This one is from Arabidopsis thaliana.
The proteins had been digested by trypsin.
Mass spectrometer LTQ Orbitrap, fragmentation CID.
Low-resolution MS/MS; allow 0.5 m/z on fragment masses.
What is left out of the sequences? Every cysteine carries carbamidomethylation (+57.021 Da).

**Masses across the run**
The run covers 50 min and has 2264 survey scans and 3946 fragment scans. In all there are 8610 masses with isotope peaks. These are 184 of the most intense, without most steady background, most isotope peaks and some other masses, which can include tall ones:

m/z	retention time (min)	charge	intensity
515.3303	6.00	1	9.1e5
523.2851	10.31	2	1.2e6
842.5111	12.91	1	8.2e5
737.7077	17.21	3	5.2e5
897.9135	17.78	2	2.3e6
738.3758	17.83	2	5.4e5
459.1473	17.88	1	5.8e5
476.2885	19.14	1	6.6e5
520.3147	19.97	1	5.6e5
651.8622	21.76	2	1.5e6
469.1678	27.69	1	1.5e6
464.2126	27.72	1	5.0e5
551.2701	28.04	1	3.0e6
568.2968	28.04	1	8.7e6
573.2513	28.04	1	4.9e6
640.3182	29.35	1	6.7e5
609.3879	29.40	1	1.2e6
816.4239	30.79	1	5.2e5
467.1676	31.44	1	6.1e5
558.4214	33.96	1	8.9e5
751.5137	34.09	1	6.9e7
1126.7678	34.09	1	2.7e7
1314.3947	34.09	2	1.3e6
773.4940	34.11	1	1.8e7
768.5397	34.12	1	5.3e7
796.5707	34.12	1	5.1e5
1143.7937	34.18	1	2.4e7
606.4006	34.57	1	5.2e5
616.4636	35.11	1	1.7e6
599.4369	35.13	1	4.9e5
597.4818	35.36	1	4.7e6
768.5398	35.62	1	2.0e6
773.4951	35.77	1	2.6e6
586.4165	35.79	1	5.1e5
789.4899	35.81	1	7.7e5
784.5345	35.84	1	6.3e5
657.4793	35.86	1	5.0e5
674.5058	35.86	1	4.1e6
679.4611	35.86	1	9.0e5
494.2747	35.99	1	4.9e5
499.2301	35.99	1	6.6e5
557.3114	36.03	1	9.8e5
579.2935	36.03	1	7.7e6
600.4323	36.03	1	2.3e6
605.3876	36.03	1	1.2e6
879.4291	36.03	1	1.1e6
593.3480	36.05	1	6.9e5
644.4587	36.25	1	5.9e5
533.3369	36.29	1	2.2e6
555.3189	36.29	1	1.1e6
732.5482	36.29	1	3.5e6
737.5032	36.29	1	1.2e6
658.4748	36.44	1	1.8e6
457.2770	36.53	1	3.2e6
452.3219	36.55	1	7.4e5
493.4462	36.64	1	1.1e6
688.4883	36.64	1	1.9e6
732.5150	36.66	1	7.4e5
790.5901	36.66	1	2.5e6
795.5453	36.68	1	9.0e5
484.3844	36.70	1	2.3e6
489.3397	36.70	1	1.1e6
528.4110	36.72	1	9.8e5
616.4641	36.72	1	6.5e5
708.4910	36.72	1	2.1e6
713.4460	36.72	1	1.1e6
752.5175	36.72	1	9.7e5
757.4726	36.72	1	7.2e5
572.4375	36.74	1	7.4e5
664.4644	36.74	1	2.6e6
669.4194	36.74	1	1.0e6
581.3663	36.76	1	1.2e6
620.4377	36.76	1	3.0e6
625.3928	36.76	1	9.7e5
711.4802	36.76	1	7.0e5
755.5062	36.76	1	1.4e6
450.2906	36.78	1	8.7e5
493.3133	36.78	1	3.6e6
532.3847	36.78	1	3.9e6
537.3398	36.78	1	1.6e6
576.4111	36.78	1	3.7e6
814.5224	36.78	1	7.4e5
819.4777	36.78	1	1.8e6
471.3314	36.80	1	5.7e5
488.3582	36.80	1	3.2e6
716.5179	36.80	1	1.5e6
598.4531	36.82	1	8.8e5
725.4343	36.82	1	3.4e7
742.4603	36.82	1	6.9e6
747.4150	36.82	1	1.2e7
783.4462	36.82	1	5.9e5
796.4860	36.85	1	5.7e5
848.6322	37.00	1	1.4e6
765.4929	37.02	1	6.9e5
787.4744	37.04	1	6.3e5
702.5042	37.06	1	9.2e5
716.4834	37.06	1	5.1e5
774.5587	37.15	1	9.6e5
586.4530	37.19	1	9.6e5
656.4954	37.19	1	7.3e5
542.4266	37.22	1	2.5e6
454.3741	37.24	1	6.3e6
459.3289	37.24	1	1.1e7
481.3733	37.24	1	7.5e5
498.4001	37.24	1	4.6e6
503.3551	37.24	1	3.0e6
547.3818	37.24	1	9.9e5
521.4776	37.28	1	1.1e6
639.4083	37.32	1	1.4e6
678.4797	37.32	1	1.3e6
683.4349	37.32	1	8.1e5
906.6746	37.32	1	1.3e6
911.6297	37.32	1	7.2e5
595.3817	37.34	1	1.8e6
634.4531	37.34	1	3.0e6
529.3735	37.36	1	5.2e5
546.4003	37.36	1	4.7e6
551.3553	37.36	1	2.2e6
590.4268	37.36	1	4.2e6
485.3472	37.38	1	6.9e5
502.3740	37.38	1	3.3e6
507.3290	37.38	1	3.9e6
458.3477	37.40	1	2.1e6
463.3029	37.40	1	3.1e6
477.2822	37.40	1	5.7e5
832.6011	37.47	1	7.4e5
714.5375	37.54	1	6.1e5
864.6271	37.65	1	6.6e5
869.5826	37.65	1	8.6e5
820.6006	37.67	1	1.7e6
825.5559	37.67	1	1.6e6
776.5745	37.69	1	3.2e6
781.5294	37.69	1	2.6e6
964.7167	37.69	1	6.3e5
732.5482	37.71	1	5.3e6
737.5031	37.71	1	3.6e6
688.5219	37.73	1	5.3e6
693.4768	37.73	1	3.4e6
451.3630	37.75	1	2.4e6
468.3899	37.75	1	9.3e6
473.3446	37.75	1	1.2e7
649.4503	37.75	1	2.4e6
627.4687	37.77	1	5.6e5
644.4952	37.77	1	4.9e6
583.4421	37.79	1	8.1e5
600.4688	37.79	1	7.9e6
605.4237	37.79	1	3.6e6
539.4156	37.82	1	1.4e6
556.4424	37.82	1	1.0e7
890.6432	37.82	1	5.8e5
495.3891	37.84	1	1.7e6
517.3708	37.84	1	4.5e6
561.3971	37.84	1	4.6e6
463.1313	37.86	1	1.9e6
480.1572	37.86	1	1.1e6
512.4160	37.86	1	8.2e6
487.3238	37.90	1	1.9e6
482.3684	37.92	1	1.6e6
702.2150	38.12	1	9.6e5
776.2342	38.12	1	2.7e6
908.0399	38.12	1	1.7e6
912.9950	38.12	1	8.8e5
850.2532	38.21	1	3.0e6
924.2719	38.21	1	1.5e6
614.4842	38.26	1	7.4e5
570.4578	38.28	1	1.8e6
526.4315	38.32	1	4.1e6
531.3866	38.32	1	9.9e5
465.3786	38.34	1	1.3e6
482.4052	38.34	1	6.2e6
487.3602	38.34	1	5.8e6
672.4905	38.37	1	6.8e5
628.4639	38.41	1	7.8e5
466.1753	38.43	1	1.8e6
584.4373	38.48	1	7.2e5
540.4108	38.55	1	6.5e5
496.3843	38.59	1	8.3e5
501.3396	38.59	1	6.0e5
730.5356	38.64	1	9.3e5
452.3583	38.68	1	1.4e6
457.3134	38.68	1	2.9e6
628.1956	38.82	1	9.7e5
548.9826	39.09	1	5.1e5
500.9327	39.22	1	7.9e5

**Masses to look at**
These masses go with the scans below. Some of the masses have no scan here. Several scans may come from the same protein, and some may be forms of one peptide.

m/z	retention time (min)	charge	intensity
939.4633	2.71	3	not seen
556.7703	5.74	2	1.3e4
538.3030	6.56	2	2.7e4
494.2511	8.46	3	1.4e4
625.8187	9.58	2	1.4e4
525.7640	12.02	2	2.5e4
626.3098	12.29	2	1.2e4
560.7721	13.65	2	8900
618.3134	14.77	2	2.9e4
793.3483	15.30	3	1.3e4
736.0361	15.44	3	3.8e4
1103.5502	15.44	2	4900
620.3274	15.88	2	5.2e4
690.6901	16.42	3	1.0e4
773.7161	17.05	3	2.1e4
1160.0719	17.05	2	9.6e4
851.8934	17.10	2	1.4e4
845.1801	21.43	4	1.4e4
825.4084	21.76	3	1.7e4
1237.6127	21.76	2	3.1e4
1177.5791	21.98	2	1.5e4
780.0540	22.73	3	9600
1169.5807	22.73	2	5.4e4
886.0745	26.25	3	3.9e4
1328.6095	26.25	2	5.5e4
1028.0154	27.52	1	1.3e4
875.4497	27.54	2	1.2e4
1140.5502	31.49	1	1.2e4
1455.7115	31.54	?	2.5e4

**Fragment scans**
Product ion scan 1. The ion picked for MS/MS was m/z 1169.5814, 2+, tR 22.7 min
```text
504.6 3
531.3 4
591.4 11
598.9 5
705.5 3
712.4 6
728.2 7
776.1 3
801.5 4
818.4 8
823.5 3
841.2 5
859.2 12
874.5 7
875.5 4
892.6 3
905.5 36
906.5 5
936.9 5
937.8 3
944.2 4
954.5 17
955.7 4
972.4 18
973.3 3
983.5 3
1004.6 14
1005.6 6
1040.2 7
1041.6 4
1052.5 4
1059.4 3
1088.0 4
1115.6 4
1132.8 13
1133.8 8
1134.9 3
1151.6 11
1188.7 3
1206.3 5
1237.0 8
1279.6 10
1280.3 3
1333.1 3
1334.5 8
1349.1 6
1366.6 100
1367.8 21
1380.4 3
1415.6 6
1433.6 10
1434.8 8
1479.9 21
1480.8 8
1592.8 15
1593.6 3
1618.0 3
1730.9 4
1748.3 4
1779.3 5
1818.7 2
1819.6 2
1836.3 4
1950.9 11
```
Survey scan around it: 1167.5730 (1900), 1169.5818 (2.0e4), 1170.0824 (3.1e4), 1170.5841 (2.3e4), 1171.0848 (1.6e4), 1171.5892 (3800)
Proposed sequence: EMLGEGELISFQVSNLSDELK, probability 0.99
Annotated peaks:
m/z 1366.6: y12
m/z 905.5: y8
m/z 1479.9: y13
m/z 1367.8: y12 isotope
m/z 972.4: b9
m/z 954.5: b9-H2O or y17++
m/z 1592.8: y14
m/z 1004.6: y9
m/z 1132.8: y10
m/z 859.2: b8
m/z 591.4: y5
m/z 1433.6: b13
m/z 1279.6: y11
m/z 1133.8: y10 isotope
m/z 1434.8: b13 isotope
m/z 1334.5: b12
m/z 818.4: y7
m/z 1480.8: y13 isotope
m/z 728.2: b7-H2O
m/z 1005.6: y9 isotope
m/z 1415.6: b13-H2O
m/z 906.5: y8 isotope
m/z 1041.6: b10-H2O
m/z 801.5: y7-NH3
m/z 1730.9: b16-NH3
m/z 1115.6: y10-NH3
m/z 1188.7: b11-H2O
m/z 973.3: b9 isotope
m/z 1059.4: b10

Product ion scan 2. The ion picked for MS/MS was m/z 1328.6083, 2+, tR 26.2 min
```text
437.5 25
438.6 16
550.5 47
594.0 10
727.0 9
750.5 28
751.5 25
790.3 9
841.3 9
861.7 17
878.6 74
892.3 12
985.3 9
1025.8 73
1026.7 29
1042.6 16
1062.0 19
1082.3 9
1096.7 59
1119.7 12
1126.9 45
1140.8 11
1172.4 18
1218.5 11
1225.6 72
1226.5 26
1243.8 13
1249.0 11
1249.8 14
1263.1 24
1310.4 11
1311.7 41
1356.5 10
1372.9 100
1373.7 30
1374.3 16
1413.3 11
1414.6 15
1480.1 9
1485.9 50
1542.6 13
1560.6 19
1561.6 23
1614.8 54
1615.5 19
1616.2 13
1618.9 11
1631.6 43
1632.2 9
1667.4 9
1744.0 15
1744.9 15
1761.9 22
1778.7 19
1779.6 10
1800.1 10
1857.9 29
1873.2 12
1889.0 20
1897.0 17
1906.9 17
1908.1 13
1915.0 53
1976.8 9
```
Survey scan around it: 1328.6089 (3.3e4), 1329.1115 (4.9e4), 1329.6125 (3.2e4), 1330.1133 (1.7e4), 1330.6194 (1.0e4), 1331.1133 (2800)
Proposed sequence: DSSDSSYGNEEIFEAFQSLLYVR, probability 0.99
Annotated peaks:
m/z 1372.9: y11
m/z 878.6: y7
m/z 1025.8: y8
m/z 1225.6: y10
m/z 1096.7: y9
m/z 1614.8: y13
m/z 1915.0: y16
m/z 1485.9: y12
m/z 550.5: y4
m/z 1126.9: y19++
m/z 1631.6: b15
m/z 1857.9: y15
m/z 1026.7: y8 isotope
m/z 750.5: y6
m/z 1226.5: y10 isotope
m/z 437.5: y3
m/z 1561.6: b14 isotope
m/z 1761.9: b16-NH3
m/z 1560.6: b14
m/z 1778.7: b16
m/z 1906.9: b17
m/z 1897.0: y16-H2O
m/z 1042.6: b10
m/z 1744.0: y14
m/z 1744.9: y14 isotope
m/z 1414.6: b13-NH3
m/z 1542.6: b14-H2O
m/z 1779.6: b16 isotope
m/z 1976.8: b18-NH3

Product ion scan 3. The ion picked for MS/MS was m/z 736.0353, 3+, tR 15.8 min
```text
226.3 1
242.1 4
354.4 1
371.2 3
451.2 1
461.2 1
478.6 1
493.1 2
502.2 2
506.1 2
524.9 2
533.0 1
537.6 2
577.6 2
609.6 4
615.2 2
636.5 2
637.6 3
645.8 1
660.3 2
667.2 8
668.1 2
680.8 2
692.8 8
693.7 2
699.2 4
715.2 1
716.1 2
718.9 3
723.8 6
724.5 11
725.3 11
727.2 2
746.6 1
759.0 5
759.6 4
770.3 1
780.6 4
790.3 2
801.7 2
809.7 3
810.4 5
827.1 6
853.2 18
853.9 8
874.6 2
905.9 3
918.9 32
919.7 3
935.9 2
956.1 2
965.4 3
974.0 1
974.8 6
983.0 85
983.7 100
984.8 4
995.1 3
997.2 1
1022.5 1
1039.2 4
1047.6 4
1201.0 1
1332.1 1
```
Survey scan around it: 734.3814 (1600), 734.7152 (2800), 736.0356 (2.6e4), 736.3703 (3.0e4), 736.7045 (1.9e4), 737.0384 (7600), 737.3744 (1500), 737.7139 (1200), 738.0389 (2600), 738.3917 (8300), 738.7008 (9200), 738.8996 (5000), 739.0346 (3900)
Proposed sequence: LQEMSTALDQSELDKGELAK, probability 0.99
Annotated peaks:
m/z 983.0: y18++
m/z 918.9: y17++
m/z 853.2: y16++
m/z 667.2: y12++ or b12++
m/z 759.0: y14++
m/z 242.1: b2
m/z 609.6: y11++
m/z 809.7: y15++
m/z 371.2: b3
m/z 995.1: b18++

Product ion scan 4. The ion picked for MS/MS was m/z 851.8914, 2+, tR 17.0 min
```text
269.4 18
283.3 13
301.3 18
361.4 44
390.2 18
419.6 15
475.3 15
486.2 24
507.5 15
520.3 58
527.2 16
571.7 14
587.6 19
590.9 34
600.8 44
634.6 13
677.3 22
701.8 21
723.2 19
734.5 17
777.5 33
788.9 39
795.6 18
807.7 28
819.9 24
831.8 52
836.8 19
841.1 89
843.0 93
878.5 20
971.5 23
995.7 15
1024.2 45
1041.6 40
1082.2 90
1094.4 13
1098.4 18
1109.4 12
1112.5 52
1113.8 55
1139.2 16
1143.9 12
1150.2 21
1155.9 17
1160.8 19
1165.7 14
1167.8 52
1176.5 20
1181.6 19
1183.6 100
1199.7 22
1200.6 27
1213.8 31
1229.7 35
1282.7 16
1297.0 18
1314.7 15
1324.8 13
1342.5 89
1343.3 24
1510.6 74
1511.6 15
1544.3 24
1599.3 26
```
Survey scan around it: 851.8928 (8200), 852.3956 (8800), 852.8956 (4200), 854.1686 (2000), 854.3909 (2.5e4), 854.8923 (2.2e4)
Proposed sequence: SDAM(+15.99)VASYQEMLSVR, probability 0.99
Annotated peaks:
m/z 1183.6: y10
m/z 843.0: prec-H2O++
m/z 1342.5: b12
m/z 841.1: b8
m/z 520.3: b5
m/z 1112.5: y9
m/z 361.4: y3
m/z 1229.7: b11
m/z 1343.3: b12 isotope
m/z 1098.4: b10
m/z 734.5: y6
m/z 1282.7: y11
m/z 1094.4: y9-H2O

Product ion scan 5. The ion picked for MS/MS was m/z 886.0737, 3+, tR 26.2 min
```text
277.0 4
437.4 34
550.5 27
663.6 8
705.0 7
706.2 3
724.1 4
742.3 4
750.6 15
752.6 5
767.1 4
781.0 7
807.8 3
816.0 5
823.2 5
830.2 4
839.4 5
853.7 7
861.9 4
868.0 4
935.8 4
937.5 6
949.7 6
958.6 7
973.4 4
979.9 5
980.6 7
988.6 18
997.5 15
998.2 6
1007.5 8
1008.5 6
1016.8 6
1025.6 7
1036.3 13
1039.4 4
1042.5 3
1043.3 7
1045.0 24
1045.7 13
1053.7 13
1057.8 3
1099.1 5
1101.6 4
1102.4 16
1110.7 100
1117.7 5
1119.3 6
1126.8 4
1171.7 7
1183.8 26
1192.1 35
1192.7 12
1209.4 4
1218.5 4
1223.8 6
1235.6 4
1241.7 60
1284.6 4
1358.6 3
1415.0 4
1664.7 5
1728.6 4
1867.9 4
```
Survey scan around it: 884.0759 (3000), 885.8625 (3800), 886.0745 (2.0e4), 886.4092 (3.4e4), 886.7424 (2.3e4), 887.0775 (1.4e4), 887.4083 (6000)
The same neutral mass as scan 2, at another charge and at about the same time. Recurring here: that scan's b10, y3, y4, y6, y8 and y19++.
Proposed sequence: DSSDSSYGNEEIFEAFQSLLYVR, probability 0.99
Annotated peaks:
m/z 1110.7: b20++
m/z 1241.7: b22++
m/z 1192.1: b21++
m/z 437.4: y3
m/z 550.5: y4
m/z 1045.0: b19-H2O++
m/z 988.6: b18-H2O++
m/z 750.6: y6
m/z 997.5: b18++
m/z 663.6: y5
m/z 781.0: b14++
m/z 1025.6: y8
m/z 1171.7: b11
m/z 1117.7: y19-H2O++
m/z 1101.6: b20-H2O++
m/z 1126.8: y19++
m/z 1284.6: b12
m/z 742.3: b7
m/z 1042.5: b10

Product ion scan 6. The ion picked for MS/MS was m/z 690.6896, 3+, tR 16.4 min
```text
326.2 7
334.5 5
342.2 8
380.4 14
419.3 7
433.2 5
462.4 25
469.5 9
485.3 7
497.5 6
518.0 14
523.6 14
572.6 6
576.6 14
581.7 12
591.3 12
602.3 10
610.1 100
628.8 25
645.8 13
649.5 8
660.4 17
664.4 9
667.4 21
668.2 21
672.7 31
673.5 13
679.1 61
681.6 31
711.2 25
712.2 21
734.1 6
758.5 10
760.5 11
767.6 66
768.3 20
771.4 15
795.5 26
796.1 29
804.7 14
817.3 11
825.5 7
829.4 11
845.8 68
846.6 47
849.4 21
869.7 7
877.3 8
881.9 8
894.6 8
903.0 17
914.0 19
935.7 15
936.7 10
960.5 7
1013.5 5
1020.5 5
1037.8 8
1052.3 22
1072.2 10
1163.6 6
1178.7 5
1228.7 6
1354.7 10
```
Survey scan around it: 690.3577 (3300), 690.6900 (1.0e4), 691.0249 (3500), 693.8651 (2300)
Proposed sequence: ELHGVISGRDDEIADLTTK with an M+1 precursor, probability 0.85
Annotated peaks:
m/z 610.1: y17+++
m/z 845.8: y16++
m/z 767.6: y14++
m/z 795.5: b15-H2O++
m/z 711.2: y13++ or b13++
m/z 462.4: y4
m/z 667.4: y12++
m/z 914.0: y17++
m/z 804.7: b15++
m/z 380.4: b3
m/z 645.8: b12-H2O++
m/z 817.3: y15++
m/z 758.5: y14-H2O++
m/z 649.5: b6
m/z 419.3: b4-H2O

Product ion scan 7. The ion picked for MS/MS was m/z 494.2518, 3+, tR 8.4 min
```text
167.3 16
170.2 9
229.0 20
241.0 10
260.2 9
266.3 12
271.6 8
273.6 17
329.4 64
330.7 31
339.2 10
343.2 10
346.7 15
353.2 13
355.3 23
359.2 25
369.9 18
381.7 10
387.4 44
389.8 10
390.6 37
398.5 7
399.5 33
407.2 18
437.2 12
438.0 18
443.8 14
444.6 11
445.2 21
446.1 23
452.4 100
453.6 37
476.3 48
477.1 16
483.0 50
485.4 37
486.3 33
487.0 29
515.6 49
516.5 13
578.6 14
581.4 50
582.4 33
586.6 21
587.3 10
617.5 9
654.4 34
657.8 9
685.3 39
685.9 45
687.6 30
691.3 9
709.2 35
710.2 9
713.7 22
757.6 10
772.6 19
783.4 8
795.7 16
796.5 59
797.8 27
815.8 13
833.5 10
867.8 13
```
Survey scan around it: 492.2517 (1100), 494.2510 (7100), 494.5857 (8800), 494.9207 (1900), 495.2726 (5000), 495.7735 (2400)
Proposed sequence: KELTNVSQEYNR, probability 0.75
Annotated peaks:
m/z 452.4: y3
m/z 796.5: y6
m/z 581.4: y4
m/z 515.6: b9++
m/z 709.2: y5
m/z 355.3: y5++
m/z 586.6: b5
m/z 772.6: b7
m/z 710.2: y5 isotope
m/z 398.5: y6++

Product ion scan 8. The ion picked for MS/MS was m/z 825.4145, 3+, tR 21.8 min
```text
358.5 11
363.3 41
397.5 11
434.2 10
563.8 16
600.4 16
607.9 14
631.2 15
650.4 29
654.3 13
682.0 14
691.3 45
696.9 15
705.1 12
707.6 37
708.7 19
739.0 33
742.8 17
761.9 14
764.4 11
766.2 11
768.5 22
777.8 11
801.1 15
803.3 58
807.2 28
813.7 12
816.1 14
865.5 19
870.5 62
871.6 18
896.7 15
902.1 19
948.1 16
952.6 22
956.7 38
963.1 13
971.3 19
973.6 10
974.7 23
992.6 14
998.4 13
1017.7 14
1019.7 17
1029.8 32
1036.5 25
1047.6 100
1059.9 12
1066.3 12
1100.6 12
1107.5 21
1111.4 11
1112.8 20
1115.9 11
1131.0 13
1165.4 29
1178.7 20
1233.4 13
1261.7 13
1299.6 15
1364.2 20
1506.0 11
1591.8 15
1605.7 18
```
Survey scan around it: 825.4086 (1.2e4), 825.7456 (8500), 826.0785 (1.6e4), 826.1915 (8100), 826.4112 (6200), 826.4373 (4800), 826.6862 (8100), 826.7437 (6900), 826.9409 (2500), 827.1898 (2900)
Proposed sequence: IMVSLSNVFGEGELQYGSSISEK, probability 0.90
Annotated peaks:
m/z 1047.6: b20-H2O++
m/z 870.5: y8
m/z 803.3: b15++
m/z 363.3: y3
m/z 956.7: b18++
m/z 707.6: y7
m/z 739.0: b14++
m/z 650.4: y6
m/z 708.7: y7 isotope
m/z 865.5: y16++
m/z 871.6: y8 isotope
m/z 742.8: y14++
m/z 631.2: b6
m/z 816.1: y15++
m/z 998.4: y9
m/z 1066.3: y20++
m/z 1111.4: y10
m/z 1115.9: y21++
m/z 973.6: b9-H2O

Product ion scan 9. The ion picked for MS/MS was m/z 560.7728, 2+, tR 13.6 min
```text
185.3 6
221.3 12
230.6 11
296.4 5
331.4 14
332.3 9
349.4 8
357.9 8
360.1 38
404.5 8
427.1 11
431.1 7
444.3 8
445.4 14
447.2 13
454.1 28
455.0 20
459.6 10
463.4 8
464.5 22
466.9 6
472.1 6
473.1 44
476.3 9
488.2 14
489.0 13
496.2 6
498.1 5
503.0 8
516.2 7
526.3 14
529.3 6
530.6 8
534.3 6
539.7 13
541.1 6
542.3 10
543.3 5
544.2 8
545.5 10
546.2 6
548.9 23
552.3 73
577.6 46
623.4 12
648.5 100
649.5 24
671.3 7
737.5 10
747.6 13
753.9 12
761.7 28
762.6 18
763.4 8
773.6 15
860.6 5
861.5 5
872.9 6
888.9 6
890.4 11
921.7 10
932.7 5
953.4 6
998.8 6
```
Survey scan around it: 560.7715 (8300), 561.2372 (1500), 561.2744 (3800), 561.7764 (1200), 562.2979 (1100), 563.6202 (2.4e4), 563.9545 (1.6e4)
Proposed sequence: DDEIADLTTK, probability 0.99
Annotated peaks:
m/z 648.5: y6
m/z 577.6: y5
m/z 473.1: b4
m/z 360.1: b3
m/z 761.7: y7
m/z 649.5: y6 isotope
m/z 526.3: b5-H2O
m/z 445.4: y4-NH3 or a4
m/z 890.4: y8
m/z 349.4: y3
m/z 544.2: b5
m/z 444.3: y4-H2O
m/z 516.2: a5

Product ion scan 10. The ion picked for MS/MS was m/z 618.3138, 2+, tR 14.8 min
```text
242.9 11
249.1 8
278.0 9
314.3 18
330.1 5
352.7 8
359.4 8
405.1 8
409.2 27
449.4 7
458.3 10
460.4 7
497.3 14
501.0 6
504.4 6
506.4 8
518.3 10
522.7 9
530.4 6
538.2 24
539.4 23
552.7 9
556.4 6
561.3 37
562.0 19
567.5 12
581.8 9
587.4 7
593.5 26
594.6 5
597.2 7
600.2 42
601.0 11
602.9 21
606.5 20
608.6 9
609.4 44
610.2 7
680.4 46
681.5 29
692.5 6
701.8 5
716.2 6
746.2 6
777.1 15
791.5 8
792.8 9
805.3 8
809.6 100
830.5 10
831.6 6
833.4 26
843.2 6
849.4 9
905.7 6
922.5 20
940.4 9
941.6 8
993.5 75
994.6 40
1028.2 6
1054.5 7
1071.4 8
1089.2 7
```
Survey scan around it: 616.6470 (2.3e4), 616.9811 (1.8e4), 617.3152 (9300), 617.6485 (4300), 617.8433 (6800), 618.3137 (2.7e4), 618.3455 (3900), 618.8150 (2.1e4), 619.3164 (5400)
Proposed sequence: EIALESSEVMK, probability 0.99
Annotated peaks:
m/z 809.6: y7
m/z 993.5: y9
m/z 680.4: y6
m/z 609.4: prec-H2O++
m/z 994.6: y9 isotope
m/z 409.2: b4-H2O
m/z 593.5: y5
m/z 538.2: b5-H2O
m/z 922.5: y8
m/z 314.3: b3
m/z 497.3: y9++
m/z 278.0: y2
m/z 359.4: y3-H2O
m/z 506.4: y4
m/z 791.5: y7-H2O
m/z 556.4: b5
m/z 594.6: y5 isotope

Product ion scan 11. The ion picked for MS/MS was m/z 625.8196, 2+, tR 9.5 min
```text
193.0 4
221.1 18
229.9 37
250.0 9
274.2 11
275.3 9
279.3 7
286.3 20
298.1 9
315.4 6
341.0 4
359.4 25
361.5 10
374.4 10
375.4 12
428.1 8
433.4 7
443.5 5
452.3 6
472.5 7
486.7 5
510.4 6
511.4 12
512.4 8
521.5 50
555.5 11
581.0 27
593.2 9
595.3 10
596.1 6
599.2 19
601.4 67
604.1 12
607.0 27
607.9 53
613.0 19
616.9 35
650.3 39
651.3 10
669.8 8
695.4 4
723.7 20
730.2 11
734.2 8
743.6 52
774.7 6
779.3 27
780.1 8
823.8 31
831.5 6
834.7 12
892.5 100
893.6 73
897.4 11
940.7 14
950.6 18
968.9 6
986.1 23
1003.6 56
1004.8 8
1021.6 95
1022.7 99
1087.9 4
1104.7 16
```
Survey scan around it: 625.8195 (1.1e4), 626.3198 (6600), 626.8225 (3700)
Proposed sequence: TKELEECLTK, probability 0.99
Annotated peaks:
m/z 892.5: y7
m/z 1021.6: y8
m/z 893.6: y7 isotope
m/z 601.4: b5
m/z 1003.6: b8
m/z 521.5: y4
m/z 650.3: y5
m/z 616.9: prec-H2O++
m/z 779.3: y6
m/z 359.4: b3
m/z 1104.7: b9
m/z 511.4: y8++
m/z 730.2: b6
m/z 651.3: y5 isotope
m/z 361.5: y3
m/z 1004.8: b8 isotope
m/z 780.1: y6 isotope
m/z 472.5: b4

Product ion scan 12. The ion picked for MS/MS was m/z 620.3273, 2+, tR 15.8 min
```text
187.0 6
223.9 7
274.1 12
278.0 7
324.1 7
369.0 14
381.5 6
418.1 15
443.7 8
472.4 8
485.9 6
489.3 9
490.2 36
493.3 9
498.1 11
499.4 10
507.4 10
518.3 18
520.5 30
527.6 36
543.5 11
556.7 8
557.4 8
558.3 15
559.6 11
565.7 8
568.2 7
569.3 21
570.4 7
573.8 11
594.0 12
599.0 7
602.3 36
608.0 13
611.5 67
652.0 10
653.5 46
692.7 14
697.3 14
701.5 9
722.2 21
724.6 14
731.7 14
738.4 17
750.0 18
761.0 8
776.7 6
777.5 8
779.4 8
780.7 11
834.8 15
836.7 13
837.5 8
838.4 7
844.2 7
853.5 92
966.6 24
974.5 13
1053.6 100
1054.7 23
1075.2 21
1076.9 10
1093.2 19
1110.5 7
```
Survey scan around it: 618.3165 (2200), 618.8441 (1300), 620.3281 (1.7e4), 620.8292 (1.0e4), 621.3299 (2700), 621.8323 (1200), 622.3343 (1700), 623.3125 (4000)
Proposed sequence: SVSLEAYELTK, probability 0.99
Annotated peaks:
m/z 1053.6: y9
m/z 853.5: y7
m/z 611.5: prec-H2O++
m/z 653.5: y5
m/z 490.2: y4
m/z 527.6: y9++
m/z 966.6: y8
m/z 1054.7: y9 isotope
m/z 569.3: b6-H2O
m/z 724.6: y6
m/z 974.5: b9-H2O
m/z 274.1: b3
m/z 472.4: y4-H2O
m/z 570.4: b6-H2O isotope
m/z 187.0: b2

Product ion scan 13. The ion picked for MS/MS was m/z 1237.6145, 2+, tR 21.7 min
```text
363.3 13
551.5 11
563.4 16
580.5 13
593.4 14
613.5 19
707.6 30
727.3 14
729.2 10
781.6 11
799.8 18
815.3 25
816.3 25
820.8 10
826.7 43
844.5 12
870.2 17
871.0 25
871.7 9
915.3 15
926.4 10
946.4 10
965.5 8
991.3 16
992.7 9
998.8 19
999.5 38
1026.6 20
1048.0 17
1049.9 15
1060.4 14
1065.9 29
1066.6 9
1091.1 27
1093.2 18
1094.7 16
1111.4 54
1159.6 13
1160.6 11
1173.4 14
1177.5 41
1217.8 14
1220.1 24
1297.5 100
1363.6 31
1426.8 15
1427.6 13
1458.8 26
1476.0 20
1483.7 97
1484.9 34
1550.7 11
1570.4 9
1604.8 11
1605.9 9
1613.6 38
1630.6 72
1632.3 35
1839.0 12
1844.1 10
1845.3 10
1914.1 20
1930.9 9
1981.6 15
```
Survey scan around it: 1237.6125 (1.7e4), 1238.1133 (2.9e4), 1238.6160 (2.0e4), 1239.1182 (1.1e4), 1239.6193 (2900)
The same neutral mass as scan 8, at another charge and at about the same time. Shared peaks include scan 8's y3, y8, y10 and y20++.
Proposed sequence: IMVSLSNVFGEGELQYGSSISEK, probability 0.99
Annotated peaks:
m/z 1297.5: y12
m/z 1483.7: y14
m/z 1630.6: y15
m/z 1111.4: y10
m/z 1177.5: b11
m/z 1613.6: y15-NH3
m/z 1484.9: y14 isotope
m/z 1363.6: b13
m/z 1065.9: y20++
m/z 1458.8: b14-H2O
m/z 613.5: b6-H2O
m/z 870.2: y8
m/z 563.4: y5
m/z 991.3: b9
m/z 1426.8: y13
m/z 727.3: b7-H2O
m/z 1159.6: b11-H2O
m/z 363.3: y3
m/z 1427.6: y13 isotope
m/z 844.5: b8
m/z 1604.8: b15
m/z 1844.1: y17
m/z 1930.9: y18
m/z 1605.9: b15 isotope

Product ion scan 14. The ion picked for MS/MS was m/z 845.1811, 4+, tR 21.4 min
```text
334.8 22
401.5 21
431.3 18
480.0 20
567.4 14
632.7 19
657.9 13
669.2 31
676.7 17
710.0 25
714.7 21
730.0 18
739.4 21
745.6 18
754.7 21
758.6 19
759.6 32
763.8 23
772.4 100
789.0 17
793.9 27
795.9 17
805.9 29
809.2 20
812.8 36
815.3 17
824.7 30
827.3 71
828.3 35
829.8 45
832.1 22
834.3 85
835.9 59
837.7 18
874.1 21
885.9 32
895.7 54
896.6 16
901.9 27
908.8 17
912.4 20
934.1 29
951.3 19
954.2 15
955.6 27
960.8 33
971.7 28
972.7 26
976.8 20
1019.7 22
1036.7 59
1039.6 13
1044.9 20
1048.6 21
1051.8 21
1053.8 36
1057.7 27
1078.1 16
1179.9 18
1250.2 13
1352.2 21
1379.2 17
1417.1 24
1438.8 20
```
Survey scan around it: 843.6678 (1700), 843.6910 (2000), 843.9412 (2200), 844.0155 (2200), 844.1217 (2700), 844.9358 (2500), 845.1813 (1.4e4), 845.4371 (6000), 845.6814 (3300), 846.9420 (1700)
Proposed sequence: no confident match

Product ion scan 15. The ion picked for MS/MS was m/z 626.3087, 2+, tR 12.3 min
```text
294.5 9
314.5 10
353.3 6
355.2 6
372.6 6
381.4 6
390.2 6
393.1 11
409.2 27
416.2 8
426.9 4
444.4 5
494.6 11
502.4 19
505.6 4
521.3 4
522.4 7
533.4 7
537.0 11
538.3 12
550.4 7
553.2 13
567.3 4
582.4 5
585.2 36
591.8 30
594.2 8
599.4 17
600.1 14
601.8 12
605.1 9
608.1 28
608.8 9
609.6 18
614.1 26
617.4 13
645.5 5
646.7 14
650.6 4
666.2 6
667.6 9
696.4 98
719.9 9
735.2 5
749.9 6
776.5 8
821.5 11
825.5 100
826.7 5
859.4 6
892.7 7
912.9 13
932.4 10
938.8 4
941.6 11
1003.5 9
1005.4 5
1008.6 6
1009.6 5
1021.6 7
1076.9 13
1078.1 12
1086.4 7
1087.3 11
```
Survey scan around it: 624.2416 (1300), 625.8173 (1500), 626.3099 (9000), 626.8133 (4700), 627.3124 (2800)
Against scan 10, this peptide measures about 15.99 Da heavier. Recurring here: that scan's b3. Shifted by that mass: scan 10's y2 to 294.5, y4 to 522.4, y5 to 609.6, y6 to 696.4, y7 to 825.5.
Proposed sequence: EIALESSEVM(+15.99)K, probability 0.99
Annotated peaks:
m/z 825.5: y7
m/z 696.4: y6
m/z 409.2: b4-H2O
m/z 609.6: y5
m/z 617.4: prec-H2O++
m/z 538.3: b5-H2O
m/z 393.1: y3
m/z 314.5: b3
m/z 294.5: y2
m/z 522.4: y4
m/z 859.4: b8
m/z 826.7: y7 isotope
m/z 938.8: y8

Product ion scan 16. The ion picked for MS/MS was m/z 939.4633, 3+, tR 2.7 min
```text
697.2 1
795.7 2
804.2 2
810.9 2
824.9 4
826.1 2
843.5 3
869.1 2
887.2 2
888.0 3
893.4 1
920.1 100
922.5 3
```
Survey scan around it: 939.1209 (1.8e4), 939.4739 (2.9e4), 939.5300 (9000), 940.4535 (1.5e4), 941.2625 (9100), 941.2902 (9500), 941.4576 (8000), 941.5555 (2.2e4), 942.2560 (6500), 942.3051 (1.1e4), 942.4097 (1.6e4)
Proposed sequence: MASSMLSSATMVASPAQATM(+15.99)VAPFNGLK with an M+1 precursor, probability 0.10 / M(+15.99)ASSMLSSATMVASPAQATMVAPFNGLK with an M+1 precursor, probability 0.10 / MASSMLSSATM(+15.99)VASPAQATMVAPFNGLK with an M+1 precursor, probability 0.10 / MASSM(+15.99)LSSATMVASPAQATMVAPFNGLK with an M+1 precursor, probability 0.10
Annotated peaks, taking the likeliest candidate: none

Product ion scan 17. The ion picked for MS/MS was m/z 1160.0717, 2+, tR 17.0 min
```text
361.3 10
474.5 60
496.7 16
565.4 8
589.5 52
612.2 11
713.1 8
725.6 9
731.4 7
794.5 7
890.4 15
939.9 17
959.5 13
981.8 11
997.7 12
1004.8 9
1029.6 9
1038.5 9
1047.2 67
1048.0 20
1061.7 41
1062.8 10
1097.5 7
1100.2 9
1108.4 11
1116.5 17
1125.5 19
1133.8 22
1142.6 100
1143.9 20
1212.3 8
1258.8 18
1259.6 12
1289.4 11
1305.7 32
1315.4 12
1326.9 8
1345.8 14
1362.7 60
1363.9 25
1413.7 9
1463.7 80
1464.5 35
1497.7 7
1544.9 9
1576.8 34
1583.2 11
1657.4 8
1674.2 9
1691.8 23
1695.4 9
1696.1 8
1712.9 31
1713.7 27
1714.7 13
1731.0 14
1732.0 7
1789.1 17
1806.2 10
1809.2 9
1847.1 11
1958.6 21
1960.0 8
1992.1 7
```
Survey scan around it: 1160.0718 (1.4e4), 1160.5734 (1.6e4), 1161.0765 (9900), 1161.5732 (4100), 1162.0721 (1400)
Proposed sequence: LLTGENDLTGEDGNTTVDIVSR, probability 0.99
Annotated peaks:
m/z 1463.7: y14
m/z 1047.2: y20++
m/z 474.5: y4
m/z 1362.7: y13
m/z 589.5: y5
m/z 1061.7: y10
m/z 1464.5: y14 isotope
m/z 1576.8: y15
m/z 1305.7: y12
m/z 1712.9: b17-H2O
m/z 1691.8: y16
m/z 1125.5: b11-H2O
m/z 1258.8: b12
m/z 890.4: y8
m/z 1731.0: b17
m/z 997.7: b10-NH3
m/z 1259.6: b12 isotope
m/z 1315.4: b13
m/z 361.3: y3
m/z 1062.8: y10 isotope
m/z 1732.0: b17 isotope
m/z 1992.1: y19

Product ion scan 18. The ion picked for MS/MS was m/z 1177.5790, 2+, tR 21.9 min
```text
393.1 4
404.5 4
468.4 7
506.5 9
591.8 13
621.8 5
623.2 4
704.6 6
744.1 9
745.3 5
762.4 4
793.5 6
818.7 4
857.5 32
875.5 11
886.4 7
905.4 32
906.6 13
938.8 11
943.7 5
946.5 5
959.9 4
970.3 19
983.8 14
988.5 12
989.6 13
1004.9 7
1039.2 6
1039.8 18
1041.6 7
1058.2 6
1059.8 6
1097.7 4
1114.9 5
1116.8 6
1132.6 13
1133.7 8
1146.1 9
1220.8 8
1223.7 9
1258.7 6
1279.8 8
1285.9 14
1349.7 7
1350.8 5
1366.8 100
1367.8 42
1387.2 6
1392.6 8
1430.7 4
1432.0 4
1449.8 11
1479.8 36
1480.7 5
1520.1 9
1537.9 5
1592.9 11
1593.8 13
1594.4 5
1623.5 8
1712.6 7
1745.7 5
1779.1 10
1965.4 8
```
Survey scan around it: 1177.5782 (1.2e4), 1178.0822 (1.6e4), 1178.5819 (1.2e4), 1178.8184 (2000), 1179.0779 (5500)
Compared with scan 1, this peptide measures about 16.00 Da heavier. Recurring here: scan 1's y7, y8, y10, y11, y12, y13 and y14. Shifted by that mass: scan 1's b8 to 875.5, b9 to 988.5, b13 to 1449.8.
Proposed sequence: EM(+15.99)LGEGELISFQVSNLSDELK, probability 0.99
Annotated peaks:
m/z 1366.8: y12
m/z 1367.8: y12 isotope
m/z 1479.8: y13
m/z 905.4: y8
m/z 857.5: b8-H2O
m/z 1039.8: y19++
m/z 906.6: y8 isotope
m/z 1132.6: y10
m/z 1593.8: y14 isotope
m/z 988.5: b9
m/z 875.5: b8
m/z 1449.8: b13
m/z 1592.9: y14
m/z 1779.1: y16
m/z 1279.8: y11
m/z 1133.7: y10 isotope
m/z 1349.7: y12-NH3
m/z 704.6: y6
m/z 1480.7: y13 isotope
m/z 762.4: b7
m/z 818.7: y7

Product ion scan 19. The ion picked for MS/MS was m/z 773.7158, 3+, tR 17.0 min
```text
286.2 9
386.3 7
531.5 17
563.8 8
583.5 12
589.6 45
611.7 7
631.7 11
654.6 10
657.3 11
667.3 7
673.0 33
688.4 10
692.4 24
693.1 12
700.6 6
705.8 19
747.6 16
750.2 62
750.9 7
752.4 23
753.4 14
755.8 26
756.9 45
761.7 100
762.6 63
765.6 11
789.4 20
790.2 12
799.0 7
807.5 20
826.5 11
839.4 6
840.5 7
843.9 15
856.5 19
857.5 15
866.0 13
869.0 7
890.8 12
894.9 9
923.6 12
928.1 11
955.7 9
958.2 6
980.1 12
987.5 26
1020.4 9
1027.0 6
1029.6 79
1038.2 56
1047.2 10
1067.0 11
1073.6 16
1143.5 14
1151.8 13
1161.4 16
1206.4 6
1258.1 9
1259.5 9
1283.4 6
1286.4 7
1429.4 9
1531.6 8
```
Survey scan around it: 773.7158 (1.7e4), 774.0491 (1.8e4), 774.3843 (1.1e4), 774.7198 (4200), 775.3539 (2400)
Proposed sequence: LLTGENDLTGEDGNTTVDIVSR, probability 0.90
Annotated peaks:
m/z 1029.6: b20++
m/z 1038.2: y20-H2O++
m/z 756.9: b15-H2O++
m/z 673.0: y13-H2O++
m/z 987.5: y9-NH3 or y19-H2O++
m/z 807.5: b16-H2O++
m/z 789.4: y7
m/z 856.5: b8
m/z 531.5: y10++
m/z 1143.5: b11
m/z 866.0: b17++
m/z 923.6: b18++
m/z 980.1: b19++
m/z 790.2: y7 isotope
m/z 1047.2: y20++
m/z 688.4: y6
m/z 1020.4: b20-H2O++
m/z 839.4: b8-NH3

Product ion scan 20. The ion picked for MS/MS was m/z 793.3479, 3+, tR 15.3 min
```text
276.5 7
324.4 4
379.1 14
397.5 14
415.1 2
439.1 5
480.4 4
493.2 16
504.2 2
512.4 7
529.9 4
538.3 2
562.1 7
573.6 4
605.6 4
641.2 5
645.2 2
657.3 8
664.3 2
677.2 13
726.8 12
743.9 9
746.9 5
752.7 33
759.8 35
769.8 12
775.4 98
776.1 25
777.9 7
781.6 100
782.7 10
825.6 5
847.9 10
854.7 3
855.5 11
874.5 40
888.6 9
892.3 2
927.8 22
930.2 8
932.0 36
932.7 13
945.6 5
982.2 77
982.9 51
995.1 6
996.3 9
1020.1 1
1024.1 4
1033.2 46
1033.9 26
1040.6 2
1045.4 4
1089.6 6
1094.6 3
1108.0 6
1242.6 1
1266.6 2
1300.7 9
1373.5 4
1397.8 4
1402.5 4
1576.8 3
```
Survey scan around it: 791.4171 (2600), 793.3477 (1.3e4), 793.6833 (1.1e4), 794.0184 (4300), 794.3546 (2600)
Proposed sequence: EALTTDDDDNDDLGTHFNIEK, probability 0.99
Annotated peaks:
m/z 982.2: y17++
m/z 1033.2: y18++
m/z 874.5: y15++
m/z 932.0: y16++
m/z 759.8: y13++
m/z 726.8: y19+++
m/z 888.6: y7
m/z 1089.6: y19++
m/z 945.6: y8
m/z 1024.1: y18-H2O++
m/z 529.9: y9++
m/z 1402.5: y12
m/z 415.1: b4
m/z 1040.6: y9-H2O
m/z 645.2: y11++

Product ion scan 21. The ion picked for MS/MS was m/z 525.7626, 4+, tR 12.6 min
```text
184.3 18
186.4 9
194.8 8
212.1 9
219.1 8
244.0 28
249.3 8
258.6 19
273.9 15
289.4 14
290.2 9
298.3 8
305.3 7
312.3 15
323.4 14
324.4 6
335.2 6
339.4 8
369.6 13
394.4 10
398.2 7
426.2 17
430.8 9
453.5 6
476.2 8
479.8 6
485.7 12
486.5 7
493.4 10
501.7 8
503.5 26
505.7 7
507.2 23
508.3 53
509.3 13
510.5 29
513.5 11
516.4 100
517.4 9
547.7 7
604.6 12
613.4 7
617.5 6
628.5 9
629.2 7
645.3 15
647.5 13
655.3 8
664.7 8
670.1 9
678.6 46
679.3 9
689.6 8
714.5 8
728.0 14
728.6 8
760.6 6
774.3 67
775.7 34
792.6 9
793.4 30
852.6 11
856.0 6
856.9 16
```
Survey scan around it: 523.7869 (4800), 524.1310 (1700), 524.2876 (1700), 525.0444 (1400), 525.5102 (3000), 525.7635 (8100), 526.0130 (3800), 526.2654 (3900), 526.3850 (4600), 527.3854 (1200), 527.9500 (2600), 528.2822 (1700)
Proposed sequence: LSHLEDENRNFVEQVNR with an M+1 precursor, probability 0.95
Annotated peaks:
m/z 516.4: y4
m/z 678.6: b11++
m/z 503.5: y8++
m/z 426.2: y10+++
m/z 645.3: y5
m/z 728.0: b12++
m/z 289.4: y2
m/z 323.4: y5++
m/z 792.6: b13++
m/z 517.4: y4 isotope
m/z 194.8: y3++
m/z 760.6: y12++

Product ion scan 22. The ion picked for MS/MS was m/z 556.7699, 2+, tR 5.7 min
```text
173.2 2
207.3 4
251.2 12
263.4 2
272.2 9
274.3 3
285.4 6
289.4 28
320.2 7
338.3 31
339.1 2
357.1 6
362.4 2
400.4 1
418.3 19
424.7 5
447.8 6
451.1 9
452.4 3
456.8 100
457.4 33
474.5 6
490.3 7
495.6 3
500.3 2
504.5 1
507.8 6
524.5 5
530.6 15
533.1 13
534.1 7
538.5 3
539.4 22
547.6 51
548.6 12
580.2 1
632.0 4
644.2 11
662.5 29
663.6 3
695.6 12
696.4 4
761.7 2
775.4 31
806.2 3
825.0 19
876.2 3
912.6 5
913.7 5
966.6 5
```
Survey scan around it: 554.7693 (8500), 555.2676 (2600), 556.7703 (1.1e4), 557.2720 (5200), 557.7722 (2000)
Proposed sequence: LSHLEDENR, probability 0.99
Annotated peaks:
m/z 456.8: y7++
m/z 547.6: prec-H2O++
m/z 338.3: b3
m/z 775.4: y6
m/z 662.5: y5
m/z 289.4: y2
m/z 418.3: y3
m/z 533.1: y4
m/z 695.6: b6
m/z 644.2: y5-H2O
m/z 451.1: b4
m/z 272.2: y2-NH3
m/z 320.2: b3-H2O
m/z 912.6: y7
m/z 696.4: b6 isotope
m/z 663.6: y5 isotope
m/z 173.2: a2

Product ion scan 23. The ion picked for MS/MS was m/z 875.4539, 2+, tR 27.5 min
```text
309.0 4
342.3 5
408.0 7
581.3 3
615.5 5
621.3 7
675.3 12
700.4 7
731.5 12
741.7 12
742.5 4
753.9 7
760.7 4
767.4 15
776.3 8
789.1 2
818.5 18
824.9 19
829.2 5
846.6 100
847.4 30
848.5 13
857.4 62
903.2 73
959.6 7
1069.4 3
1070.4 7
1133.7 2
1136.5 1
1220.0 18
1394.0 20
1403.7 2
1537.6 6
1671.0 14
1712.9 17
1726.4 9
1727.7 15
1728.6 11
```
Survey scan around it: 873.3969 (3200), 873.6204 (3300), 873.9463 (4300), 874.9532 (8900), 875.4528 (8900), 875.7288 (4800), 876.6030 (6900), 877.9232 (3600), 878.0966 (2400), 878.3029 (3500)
Proposed sequence: no confident match

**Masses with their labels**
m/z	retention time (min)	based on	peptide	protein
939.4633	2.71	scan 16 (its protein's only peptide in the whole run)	MASSMLSSATMVASPAQATM(+15.99)VAPFNGLK with an M+1 precursor (only a guess)	RBCS-1A, if the peptide is right (rests on one peptide)
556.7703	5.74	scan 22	LSHLEDENR	TNO1
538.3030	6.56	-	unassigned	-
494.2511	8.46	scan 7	KELTNVSQEYNR (uncertain)	TNO1, if the peptide is right
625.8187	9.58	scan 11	TKELEECLTK	TNO1
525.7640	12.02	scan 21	LSHLEDENRNFVEQVNR with an M+1 precursor	TNO1
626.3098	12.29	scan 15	EIALESSEVM(+15.99)K	TNO1
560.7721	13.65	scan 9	DDEIADLTTK	TNO1
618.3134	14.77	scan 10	EIALESSEVMK	TNO1
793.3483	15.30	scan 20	EALTTDDDDNDDLGTHFNIEK	TNO1
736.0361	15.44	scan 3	LQEMSTALDQSELDKGELAK	TNO1
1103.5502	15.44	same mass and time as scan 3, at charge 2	LQEMSTALDQSELDKGELAK	TNO1
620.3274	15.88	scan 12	SVSLEAYELTK	TNO1
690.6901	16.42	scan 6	ELHGVISGRDDEIADLTTK with an M+1 precursor	TNO1
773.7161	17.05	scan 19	LLTGENDLTGEDGNTTVDIVSR	TNO1
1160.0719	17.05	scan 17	LLTGENDLTGEDGNTTVDIVSR	TNO1
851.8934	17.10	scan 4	SDAM(+15.99)VASYQEMLSVR	TNO1
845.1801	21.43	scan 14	unassigned	-
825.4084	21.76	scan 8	IMVSLSNVFGEGELQYGSSISEK	TNO1
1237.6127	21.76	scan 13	IMVSLSNVFGEGELQYGSSISEK	TNO1
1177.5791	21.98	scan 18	EM(+15.99)LGEGELISFQVSNLSDELK	TNO1
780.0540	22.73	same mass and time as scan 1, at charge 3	EMLGEGELISFQVSNLSDELK	TNO1
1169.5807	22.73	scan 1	EMLGEGELISFQVSNLSDELK	TNO1
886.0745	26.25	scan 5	DSSDSSYGNEEIFEAFQSLLYVR	TNO1
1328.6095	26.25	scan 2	DSSDSSYGNEEIFEAFQSLLYVR	TNO1
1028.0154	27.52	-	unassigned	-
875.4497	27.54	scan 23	unassigned	-
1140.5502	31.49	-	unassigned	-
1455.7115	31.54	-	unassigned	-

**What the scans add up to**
- Scans 1, 2, 3, 4, 5, 6, 8, 9, 10, 11, 12, 13, 15, 17, 18, 19, 20, 21 and 22: 14 peptides of Trans-Golgi network-localized SYP41-interacting protein 1 (TNO1, F4I9A2). These scans cover residues 61-81, 97-118, 139-157, 187-209, 276-292, 364-374, 399-409, 420-464, 641-663 and 672-692 of its 1767 residues. Scan 7 may belong here too.